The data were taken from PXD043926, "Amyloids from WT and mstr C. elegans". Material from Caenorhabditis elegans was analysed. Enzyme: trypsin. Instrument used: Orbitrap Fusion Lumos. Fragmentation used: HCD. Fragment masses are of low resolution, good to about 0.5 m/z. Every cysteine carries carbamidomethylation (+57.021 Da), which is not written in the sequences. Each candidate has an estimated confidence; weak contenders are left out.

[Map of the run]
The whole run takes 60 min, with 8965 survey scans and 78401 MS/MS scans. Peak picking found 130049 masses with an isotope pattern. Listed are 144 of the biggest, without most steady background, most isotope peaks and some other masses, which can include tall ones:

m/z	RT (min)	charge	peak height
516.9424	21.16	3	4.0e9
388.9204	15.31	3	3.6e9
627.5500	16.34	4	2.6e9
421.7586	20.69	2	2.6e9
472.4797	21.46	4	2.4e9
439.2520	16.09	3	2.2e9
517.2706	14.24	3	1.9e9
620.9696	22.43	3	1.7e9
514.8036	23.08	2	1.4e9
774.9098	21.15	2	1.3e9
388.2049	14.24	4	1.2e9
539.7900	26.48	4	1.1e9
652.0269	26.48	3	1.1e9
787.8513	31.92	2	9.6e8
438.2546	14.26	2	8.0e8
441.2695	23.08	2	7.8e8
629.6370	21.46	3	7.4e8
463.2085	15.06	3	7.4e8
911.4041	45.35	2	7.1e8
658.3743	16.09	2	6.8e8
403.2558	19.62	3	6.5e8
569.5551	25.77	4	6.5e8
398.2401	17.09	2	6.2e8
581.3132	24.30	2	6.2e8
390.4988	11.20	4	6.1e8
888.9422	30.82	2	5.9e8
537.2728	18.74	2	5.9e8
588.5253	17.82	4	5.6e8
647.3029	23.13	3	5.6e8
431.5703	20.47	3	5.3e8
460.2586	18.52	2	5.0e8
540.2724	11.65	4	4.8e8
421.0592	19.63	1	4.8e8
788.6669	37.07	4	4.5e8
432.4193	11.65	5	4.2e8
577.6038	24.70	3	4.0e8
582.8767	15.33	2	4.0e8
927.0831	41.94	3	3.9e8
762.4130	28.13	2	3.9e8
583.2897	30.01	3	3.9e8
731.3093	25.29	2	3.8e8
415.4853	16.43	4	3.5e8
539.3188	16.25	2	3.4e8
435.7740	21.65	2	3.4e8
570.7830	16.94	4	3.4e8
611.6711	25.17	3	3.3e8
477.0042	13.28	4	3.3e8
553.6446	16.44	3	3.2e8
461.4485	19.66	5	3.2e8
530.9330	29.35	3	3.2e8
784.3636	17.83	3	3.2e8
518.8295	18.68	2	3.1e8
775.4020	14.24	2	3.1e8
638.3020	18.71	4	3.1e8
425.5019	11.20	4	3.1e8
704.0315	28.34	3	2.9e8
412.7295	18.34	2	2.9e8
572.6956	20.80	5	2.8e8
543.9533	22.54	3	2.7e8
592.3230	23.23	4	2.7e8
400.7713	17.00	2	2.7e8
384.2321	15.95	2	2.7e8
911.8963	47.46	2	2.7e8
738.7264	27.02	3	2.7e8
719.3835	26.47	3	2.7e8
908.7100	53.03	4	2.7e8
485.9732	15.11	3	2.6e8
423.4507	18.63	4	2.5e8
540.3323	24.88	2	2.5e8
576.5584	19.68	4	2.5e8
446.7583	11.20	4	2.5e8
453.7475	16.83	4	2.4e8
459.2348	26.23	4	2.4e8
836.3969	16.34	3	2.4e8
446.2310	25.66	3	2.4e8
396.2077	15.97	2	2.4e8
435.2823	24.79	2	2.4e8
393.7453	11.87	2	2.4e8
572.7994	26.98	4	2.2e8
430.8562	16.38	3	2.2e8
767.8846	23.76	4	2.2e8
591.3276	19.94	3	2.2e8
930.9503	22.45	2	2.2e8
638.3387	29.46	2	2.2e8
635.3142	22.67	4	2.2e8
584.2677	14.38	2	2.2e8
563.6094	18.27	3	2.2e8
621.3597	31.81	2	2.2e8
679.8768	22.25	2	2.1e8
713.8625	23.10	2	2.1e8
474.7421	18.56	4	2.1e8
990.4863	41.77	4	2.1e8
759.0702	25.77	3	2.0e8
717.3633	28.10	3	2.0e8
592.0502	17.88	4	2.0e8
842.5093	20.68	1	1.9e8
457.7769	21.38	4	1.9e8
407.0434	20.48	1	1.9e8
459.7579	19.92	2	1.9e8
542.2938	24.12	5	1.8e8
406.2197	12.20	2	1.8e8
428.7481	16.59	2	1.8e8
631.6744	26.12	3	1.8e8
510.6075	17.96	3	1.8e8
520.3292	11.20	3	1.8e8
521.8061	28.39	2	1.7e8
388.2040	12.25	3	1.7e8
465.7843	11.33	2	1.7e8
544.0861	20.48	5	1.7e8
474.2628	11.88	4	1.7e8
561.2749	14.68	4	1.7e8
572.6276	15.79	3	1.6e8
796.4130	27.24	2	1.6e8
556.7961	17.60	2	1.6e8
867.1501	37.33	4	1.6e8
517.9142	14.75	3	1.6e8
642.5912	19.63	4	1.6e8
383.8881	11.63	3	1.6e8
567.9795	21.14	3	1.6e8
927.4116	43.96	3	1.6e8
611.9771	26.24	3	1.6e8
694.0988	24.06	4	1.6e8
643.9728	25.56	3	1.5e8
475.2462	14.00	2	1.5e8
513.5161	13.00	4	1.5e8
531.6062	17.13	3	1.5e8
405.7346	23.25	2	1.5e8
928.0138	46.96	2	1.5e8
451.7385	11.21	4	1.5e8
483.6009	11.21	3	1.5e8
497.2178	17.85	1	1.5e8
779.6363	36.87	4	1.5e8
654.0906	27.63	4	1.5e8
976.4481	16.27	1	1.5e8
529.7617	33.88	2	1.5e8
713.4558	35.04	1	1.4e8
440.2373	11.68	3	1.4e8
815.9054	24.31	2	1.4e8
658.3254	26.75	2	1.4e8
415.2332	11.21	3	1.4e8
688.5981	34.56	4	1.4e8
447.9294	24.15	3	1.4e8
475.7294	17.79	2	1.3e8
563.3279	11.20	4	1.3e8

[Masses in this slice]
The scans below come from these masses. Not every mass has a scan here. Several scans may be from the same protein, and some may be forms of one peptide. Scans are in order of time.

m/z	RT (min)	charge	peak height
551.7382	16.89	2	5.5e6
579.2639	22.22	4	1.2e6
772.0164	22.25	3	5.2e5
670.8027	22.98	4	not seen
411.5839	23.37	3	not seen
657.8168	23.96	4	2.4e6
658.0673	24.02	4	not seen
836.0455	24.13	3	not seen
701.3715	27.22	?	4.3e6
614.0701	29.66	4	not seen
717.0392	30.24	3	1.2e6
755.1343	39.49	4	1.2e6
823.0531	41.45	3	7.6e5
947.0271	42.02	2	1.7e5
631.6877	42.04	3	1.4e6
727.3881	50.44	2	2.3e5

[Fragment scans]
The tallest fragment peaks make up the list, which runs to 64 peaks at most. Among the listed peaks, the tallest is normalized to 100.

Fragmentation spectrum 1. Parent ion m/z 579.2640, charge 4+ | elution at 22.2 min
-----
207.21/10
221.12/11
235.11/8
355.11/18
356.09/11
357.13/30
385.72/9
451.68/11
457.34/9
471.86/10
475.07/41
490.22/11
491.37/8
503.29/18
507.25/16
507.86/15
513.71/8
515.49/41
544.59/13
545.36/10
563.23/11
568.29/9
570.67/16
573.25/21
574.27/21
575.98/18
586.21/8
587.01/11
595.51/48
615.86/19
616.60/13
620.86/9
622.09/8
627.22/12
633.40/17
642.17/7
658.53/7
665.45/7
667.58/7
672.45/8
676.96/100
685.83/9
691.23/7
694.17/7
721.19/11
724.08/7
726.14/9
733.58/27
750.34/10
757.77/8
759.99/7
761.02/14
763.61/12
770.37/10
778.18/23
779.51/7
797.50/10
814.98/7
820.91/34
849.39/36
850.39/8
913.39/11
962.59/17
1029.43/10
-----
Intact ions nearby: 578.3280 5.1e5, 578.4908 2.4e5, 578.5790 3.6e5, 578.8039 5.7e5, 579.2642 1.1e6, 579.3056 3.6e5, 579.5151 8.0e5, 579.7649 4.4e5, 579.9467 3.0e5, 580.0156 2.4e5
Annotated peaks: y7 = 633.40; y8 +H = 770.37; y8^2 = 385.72; y10^2 +GD = 471.86; y11^2 +S = 515.49; y12^2 +C = 595.51; y13^2 +Y = 676.96; y13^3 = 451.68; y14^2 +I = 733.58; y16^2 +GA = 797.50; b7 = 721.19; b8 +G = 778.18; b9 +A = 849.39; b10 +I = 962.59; b11^2 +Y = 563.23; y15-18^2 = 759.99; a8 = 750.34; y11 or y20^2 = 1029.43; b9 13C = 850.39
First choice: KAGEMGFGAIYCSGDHGGSGLSR
Est. probability: 99%
Source protein: Isobutyryl-CoA dehydrogenase, mitochondrial (acdh-9, Q95YB2)

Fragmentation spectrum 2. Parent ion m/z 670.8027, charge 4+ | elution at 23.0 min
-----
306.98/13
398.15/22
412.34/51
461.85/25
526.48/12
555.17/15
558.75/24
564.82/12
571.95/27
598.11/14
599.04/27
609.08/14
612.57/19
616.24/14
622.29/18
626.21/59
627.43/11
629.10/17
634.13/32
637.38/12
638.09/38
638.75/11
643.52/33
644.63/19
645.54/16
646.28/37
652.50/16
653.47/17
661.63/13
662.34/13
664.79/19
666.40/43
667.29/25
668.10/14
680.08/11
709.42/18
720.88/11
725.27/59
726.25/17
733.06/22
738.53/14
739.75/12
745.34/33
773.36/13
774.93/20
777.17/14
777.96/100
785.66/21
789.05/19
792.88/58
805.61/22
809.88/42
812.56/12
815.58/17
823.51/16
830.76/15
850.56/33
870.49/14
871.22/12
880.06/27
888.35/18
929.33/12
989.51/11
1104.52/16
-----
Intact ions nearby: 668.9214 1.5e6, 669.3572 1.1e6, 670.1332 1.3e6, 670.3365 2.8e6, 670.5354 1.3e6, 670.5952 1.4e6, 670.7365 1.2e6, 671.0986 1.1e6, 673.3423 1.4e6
Annotated peaks: y4 = 555.17; y5 +A = 626.21; y6 +V = 725.27; y7 +Y = 888.35; y8 +T = 989.51; y9 +D = 1104.52; y14^2 = 880.06; y15^2 +V = 929.33; b5 = 599.04; b7^2 +SH = 412.34; b8^2 +V = 461.85; b13^2 = 789.05; prec-18^4 = 666.40; y6 13C = 726.25
First choice: HGQFESHVYSFEKDTYVACYGR
Est. probability: 90%
Source protein: Sigma non-opioid intracellular receptor 1 (CELE_W08F4.3, O02109)

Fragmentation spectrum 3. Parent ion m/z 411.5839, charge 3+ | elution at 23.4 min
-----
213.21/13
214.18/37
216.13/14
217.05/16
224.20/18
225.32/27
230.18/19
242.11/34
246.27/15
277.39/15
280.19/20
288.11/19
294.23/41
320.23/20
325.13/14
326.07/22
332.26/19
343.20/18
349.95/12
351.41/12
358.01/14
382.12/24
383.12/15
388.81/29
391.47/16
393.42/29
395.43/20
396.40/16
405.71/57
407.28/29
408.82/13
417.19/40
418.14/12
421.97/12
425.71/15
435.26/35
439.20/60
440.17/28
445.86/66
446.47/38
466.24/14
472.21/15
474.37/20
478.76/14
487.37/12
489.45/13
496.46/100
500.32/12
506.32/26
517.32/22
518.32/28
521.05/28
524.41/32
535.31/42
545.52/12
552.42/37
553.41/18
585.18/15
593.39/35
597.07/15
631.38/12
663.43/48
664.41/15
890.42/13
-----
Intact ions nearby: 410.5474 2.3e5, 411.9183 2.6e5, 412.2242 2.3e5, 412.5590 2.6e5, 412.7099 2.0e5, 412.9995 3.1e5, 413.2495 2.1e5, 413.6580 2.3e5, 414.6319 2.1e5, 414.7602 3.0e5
Annotated peaks: y2 +FK = 294.23; y3 +L = 407.28; y4 +Q = 535.31; y5 +K = 663.43; y5^2 = 332.26; y6^2 +I = 388.81; y7^2 +G = 417.19; y8^2 +G = 445.86; y9^2 +T = 496.46; b2 +QL = 242.11; b3 +T = 343.20; b7^2 = 349.95; y4-18 = 517.32; y4-17 = 518.32; a2 = 214.18; prec-18^3 = 405.71; y5 13C = 664.41
First choice: QLTGGIKQLFK
Est. probability: 99%
Source protein: Dihydrolipoyl dehydrogenase, mitochondrial (dld-1, O17953)

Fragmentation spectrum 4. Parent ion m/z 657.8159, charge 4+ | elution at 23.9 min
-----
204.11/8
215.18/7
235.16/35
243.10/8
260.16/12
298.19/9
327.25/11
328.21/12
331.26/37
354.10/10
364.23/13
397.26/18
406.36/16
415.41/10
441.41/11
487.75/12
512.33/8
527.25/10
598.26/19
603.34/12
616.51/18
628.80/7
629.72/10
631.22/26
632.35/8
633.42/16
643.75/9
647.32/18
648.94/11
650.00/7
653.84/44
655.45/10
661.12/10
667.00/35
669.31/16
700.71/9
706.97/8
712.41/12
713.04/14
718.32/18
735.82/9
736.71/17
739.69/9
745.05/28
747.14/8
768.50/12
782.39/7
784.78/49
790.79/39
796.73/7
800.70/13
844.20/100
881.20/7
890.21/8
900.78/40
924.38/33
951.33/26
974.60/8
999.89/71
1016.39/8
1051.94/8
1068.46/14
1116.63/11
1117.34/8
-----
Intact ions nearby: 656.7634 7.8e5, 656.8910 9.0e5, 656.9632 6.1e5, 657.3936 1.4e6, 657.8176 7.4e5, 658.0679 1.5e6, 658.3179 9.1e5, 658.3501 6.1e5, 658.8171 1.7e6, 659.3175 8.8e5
Annotated peaks: y2 +GK = 204.11; y3 +C = 364.23; y4 +Y = 527.25; y5 +A = 598.26; y6 +A = 669.31; y7 +L = 782.39; y12^2 = 700.71; y13^2 +A = 735.82; y14^2 +E = 800.70; y15^2 +S = 844.20; y16^2 +L = 900.78; y17^2 +T = 951.33; y18^2 +P = 999.89; y18^3 = 667.00; y19^2 +H = 1068.46; y20^2 +P = 1116.63; y20^3 = 745.05; y21^3 +H = 790.79; b2 +VC = 260.16; b3 +H = 397.26; b5 +PH = 631.22; b7^2 +PT = 415.41; b16^3 = 616.51; b18^2 +LA = 1016.39; b19^2 +A = 1051.94; b2-17 = 243.10; a5 = 603.34; b16^2 or b8-18 = 924.38; b5 13C = 632.35
First choice: VCHPHPTLSEAFREANLAAYCGK
Est. probability: 99%
Source protein: Dihydrolipoyl dehydrogenase, mitochondrial (dld-1, O17953)

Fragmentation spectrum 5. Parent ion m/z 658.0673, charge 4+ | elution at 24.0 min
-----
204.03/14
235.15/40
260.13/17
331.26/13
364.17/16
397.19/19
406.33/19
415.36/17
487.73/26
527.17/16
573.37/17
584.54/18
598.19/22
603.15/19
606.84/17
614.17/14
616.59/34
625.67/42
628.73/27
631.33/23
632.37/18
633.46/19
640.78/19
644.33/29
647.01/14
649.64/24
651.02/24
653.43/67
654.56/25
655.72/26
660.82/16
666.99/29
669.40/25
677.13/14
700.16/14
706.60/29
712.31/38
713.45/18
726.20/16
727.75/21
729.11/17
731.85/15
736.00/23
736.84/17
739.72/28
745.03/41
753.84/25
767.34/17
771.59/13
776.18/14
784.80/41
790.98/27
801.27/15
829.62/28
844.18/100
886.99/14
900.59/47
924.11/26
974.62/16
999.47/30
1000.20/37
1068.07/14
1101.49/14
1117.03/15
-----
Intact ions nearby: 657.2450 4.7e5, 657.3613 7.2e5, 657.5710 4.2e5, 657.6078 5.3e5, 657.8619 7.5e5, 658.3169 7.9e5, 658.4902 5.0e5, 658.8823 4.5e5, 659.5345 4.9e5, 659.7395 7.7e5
Annotated peaks: y2 +GK = 204.03; y3 +C = 364.17; y4 +Y = 527.17; y5 +A = 598.19; y6 +A = 669.40; y13^2 = 736.00; y15^2 +SE = 844.18; y16^2 +L = 900.59; y18^2 +PT = 999.47; y19^2 +H = 1068.07; y19^3 = 712.31; y20^2 +P = 1117.03; y20^3 = 745.03; b2 +VC = 260.13; b3 +H = 397.19; b5 +PH = 631.33; b7^2 +PT = 415.36; b13^2 = 767.34; b16^2 +EAN = 924.11; b16^3 = 616.59; prec-18^4 = 653.43
First choice: VCHPHPTLSEAFREANLAAYCGK as its M+1 isotope
Est. probability: 99%
Source protein: Dihydrolipoyl dehydrogenase, mitochondrial (dld-1, O17953)

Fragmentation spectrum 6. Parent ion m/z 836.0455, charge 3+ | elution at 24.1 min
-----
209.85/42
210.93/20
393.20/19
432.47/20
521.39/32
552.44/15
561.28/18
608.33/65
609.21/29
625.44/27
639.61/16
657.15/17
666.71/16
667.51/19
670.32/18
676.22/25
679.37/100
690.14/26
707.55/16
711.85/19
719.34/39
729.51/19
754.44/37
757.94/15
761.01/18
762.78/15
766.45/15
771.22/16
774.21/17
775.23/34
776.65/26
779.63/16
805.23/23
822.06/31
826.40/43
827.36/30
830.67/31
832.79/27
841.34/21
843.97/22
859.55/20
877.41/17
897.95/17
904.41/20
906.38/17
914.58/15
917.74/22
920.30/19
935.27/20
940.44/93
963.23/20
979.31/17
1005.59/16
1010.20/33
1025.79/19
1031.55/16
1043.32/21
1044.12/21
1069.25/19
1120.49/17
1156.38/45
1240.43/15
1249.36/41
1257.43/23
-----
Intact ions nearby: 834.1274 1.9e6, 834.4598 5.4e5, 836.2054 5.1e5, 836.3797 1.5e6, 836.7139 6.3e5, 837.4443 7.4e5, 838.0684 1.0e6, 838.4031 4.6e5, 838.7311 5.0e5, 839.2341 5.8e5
Annotated peaks: y3 +AFR = 393.20; y5 +GA = 521.39; y6 +S = 608.33; y7 +A = 679.37; y8 +F = 826.40; y9 +N = 940.44; y10 +E = 1069.25; y11 +S = 1156.38; y12 +T = 1257.43; y21^3 = 774.21; b8 = 877.41; b9 +Q = 1005.59; b10 +D = 1120.49; b11 +E = 1249.36; b11^2 = 625.44; b12^2 +T = 676.22; b15^2 +SEN = 841.34; b16^2 +F = 914.58; b6 or b13^2 = 719.34; y6 13C = 609.21
First choice: VSRFNDGTQDETSENFASGAAFR
Est. probability: 99%
Source protein: Sigma non-opioid intracellular receptor 1 (CELE_W08F4.3, O02109)

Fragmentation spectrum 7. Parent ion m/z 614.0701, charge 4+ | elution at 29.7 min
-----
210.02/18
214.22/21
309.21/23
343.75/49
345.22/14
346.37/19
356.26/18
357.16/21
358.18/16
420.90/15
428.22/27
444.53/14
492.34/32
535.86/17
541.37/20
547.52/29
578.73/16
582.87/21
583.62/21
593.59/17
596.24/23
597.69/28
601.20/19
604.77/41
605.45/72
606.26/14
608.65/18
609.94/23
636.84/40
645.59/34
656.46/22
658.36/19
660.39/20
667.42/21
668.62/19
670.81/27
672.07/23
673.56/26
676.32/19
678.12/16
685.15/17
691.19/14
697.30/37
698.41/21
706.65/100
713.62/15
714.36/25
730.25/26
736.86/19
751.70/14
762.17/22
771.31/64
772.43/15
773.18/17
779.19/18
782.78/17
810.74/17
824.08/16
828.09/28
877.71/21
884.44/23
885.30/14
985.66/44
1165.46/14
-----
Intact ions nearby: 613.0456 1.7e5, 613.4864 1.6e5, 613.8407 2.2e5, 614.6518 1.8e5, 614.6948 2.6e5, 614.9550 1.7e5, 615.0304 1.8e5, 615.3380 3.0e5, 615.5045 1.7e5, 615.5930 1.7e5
Annotated peaks: y3 +GIR = 345.22; y4 +F = 492.34; y5 +L = 605.45; y6 +T = 706.65; y11^2 = 645.59; b6^2 = 346.37; b8 +GE = 877.71; b10^2 +TD = 547.52; b11^2 +A = 582.87; b14^2 +PPN = 736.86; b15^2 +F = 810.74; prec-18^4 = 609.94; y5 13C = 606.26
First choice: KHINPTGETDAPPNFQTLFGIR
Est. probability: 99%
Source protein: Nematode cuticle collagen N-terminal domain-containing protein (col-140, Q19813)

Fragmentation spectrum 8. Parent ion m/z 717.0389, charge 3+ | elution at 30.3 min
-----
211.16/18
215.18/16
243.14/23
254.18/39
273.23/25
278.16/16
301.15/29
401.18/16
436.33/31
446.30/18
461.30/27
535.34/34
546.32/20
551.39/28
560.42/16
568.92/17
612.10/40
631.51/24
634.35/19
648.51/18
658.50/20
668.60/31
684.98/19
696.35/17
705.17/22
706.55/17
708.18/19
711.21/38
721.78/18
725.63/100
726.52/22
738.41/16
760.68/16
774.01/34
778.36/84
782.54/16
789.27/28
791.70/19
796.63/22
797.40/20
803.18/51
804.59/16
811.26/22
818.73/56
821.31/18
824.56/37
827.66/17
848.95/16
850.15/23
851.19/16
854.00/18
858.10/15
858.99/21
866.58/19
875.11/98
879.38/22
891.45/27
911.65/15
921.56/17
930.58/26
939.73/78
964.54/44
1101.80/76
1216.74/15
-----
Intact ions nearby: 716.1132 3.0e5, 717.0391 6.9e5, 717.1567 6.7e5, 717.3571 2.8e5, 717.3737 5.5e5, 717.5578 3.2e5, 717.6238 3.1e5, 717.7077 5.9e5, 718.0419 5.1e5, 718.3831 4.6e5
Annotated peaks: y4 = 461.30; y5 +V = 560.42; y6 +A = 631.51; y7 +F = 778.36; y8 +I = 891.45; y8^2 = 446.30; y10 +PL = 1101.80; y10^2 = 551.39; y11 +D = 1216.74; y14^2 +NDT = 774.01; y15^2 +T = 824.56; y16^2 +T = 875.11; y17^2 +E = 939.73; b4 = 401.18; b3-18 = 254.18; prec-18^3 = 711.21
First choice: ASLETTNDTDPLIFAVGEKK
Est. probability: 99%
Source protein: PAT complex subunit CCDC47 (ccdc-47, Q23382)

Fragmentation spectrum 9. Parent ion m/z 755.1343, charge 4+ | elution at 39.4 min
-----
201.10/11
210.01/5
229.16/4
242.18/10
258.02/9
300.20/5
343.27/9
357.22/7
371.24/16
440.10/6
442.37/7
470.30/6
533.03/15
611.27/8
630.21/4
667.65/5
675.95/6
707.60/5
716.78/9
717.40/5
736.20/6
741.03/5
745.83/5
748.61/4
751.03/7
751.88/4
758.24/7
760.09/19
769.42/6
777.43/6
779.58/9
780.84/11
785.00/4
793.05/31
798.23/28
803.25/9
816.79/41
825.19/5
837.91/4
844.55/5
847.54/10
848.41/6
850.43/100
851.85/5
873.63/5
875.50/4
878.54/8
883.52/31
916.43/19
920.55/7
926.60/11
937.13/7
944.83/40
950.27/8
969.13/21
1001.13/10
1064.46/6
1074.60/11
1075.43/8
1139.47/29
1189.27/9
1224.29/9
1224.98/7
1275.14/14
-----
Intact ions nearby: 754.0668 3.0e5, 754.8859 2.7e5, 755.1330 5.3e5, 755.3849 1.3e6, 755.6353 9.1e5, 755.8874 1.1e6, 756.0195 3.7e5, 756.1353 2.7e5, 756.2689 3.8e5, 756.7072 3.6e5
Annotated peaks: y6 = 779.58; y7 +V = 878.54; y9 +GE = 1064.46; y9^2 = 533.03; y15^2 = 798.23; y16^2 +V = 847.54; y17^2 +H = 916.43; y17^3 = 611.27; y18^2 +G = 944.83; y19^2 +L = 1001.13; y20^2 +F = 1074.60; y20^3 = 716.78; y21^2 +E = 1139.47; y21^3 = 760.09; y22^3 +V = 793.05; y23^2 +A = 1224.29; y23^3 = 816.79; y24^3 +T = 850.43; y25^3 +V = 883.52; y26^3 +E = 926.60; b3 +LGA = 242.18; b4 +E = 371.24; b5 +V = 470.30; a4 = 343.27
First choice: LGAEVTAVEFLGHVGGMGIDGEVSKNFQR
Est. probability: 99%
Source protein: Dihydrolipoyl dehydrogenase, mitochondrial (dld-1, O17953)

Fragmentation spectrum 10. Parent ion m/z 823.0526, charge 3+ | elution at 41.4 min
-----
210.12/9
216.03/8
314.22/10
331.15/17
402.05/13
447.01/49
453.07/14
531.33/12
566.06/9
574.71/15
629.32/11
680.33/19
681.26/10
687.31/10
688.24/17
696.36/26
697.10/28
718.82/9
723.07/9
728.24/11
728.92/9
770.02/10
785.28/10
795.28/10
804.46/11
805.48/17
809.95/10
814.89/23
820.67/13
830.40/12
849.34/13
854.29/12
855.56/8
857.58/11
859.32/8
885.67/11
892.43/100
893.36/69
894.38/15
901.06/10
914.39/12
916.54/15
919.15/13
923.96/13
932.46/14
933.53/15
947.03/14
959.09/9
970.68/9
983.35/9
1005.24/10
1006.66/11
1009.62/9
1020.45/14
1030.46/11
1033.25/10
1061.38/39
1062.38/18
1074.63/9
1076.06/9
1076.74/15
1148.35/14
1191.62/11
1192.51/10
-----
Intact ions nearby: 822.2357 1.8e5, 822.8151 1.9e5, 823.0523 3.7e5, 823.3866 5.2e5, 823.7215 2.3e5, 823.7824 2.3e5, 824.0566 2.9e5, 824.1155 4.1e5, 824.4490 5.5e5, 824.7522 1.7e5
Annotated peaks: y6 = 680.33; y7 +D = 795.28; y8 +P = 892.43; y8^2 = 447.01; y10 +AL = 1076.74; y11 +D = 1191.62; b6 = 728.24; b7 +G = 785.28; b8 +F = 932.46; b9 +E = 1061.38; b12^2 +SQD = 696.36; b18^2 = 1009.62; y3-18 = 331.15; b8-18 = 914.39; b9^2 or y5-18 = 531.33; y6 13C = 681.26; y8 13C = 893.36; b9 13C = 1062.38; y11 13C = 1192.51
First choice: LGSHFWGFESQDALPDMVTMAK
Est. probability: 99%
Source protein: Alanine--glyoxylate aminotransferase 2, mitochondrial (CELE_T09B4.8, O02158)

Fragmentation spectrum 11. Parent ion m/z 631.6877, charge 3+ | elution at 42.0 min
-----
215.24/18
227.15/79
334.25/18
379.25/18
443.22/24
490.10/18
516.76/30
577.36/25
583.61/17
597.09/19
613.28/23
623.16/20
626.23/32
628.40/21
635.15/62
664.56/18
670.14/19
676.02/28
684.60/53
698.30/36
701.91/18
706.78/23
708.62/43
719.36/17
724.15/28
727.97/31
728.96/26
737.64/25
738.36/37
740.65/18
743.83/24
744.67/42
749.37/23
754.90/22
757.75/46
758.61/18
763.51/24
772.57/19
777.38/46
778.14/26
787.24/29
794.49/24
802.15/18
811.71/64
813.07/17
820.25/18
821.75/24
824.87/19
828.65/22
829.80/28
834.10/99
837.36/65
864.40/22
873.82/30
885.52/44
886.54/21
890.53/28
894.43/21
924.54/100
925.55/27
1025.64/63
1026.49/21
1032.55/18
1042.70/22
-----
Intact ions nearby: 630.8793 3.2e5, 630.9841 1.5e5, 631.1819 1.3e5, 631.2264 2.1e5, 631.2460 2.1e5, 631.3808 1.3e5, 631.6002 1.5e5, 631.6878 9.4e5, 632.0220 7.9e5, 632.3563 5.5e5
Annotated peaks: y13^2 = 777.38; y14^2 +I = 834.10; y15^2 +L = 890.53; b2 +LL = 227.15; b6 = 698.30; b8 +LL = 924.54; b9 +T = 1025.64; b10^2 +K = 577.36; b11^2 +D = 635.15; b12^2 +V = 684.60; b13^2 +F = 757.75; b15^2 +WS = 894.43; b7-17 = 794.49; b15-18^2 = 885.52; b8 13C = 925.55; b9 13C = 1026.49
First choice: LLISRDLLTKDVFWSS
Est. probability: 99%
Source protein: Isobutyryl-CoA dehydrogenase, mitochondrial (acdh-9, Q95YB2)

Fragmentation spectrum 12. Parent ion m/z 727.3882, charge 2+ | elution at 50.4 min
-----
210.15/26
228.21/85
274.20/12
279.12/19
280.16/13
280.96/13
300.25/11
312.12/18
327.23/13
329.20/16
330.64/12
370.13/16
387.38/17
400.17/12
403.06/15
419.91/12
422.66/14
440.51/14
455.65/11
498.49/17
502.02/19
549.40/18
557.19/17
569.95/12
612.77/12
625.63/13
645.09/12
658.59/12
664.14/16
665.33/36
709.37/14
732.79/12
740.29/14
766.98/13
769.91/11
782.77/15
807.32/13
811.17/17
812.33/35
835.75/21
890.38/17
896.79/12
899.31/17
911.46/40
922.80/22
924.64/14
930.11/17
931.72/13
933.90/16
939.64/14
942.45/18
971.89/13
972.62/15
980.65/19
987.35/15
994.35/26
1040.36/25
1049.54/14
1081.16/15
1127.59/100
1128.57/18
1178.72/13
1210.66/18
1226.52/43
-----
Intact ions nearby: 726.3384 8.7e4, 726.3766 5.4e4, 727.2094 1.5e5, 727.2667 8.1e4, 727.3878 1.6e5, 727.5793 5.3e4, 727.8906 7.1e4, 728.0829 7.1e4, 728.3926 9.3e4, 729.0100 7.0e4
Annotated peaks: y2 +VR = 274.20; y3 +L = 387.38; y5 +YD = 665.33; y6 +F = 812.33; y7 +V = 911.46; y8 +E = 1040.36; y9 +S = 1127.59; y10 +V = 1226.52; b2 +IN = 228.21; b3 +V = 327.23; y3-17 = 370.13; b2-18 = 210.15; b9-18 = 1049.54; y9 13C = 1128.57
First choice: INVSEVFYDLVR
Est. probability: 99%
Source protein: Ras-related protein Rap-1 (rap-1, Q18246)

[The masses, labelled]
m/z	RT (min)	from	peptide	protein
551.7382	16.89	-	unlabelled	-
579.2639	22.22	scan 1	KAGEMGFGAIYCSGDHGGSGLSR	acdh-9
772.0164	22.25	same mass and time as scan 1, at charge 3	KAGEMGFGAIYCSGDHGGSGLSR	acdh-9
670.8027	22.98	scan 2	HGQFESHVYSFEKDTYVACYGR	Sigma non-opioid intracellular receptor 1 (O02109)
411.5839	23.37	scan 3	QLTGGIKQLFK	dld-1
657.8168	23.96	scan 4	VCHPHPTLSEAFREANLAAYCGK	dld-1
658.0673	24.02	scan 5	VCHPHPTLSEAFREANLAAYCGK as its M+1 isotope	dld-1
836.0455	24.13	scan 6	VSRFNDGTQDETSENFASGAAFR	Sigma non-opioid intracellular receptor 1 (O02109)
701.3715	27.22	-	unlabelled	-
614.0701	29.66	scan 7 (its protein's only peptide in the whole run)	KHINPTGETDAPPNFQTLFGIR	col-140 (rests on one peptide)
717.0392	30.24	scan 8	ASLETTNDTDPLIFAVGEKK	ccdc-47
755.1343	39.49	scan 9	LGAEVTAVEFLGHVGGMGIDGEVSKNFQR	dld-1
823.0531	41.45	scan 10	LGSHFWGFESQDALPDMVTMAK	Alanine--glyoxylate aminotransferase 2, mitochondrial (O02158)
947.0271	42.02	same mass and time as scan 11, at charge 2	LLISRDLLTKDVFWSS	acdh-9
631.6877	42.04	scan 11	LLISRDLLTKDVFWSS	acdh-9
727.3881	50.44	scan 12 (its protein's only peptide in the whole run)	INVSEVFYDLVR	rap-1 (rests on one peptide)

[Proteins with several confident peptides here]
- Scans 1 and 11: 2 peptides of Isobutyryl-CoA dehydrogenase, mitochondrial (acdh-9, Q95YB2). These scans cover residues 66-88 and 394-409 of its 409 residues.
- Scans 2 and 6: 2 peptides of Sigma non-opioid intracellular receptor 1 (CELE_W08F4.3, O02109). These scans cover residues 127-171 of its 228 residues.
- Scans 3, 4, 5 and 9: 3 peptides of Dihydrolipoyl dehydrogenase, mitochondrial (dld-1, O17953). These scans cover residues 119-129, 221-249 and 468-490 of its 495 residues.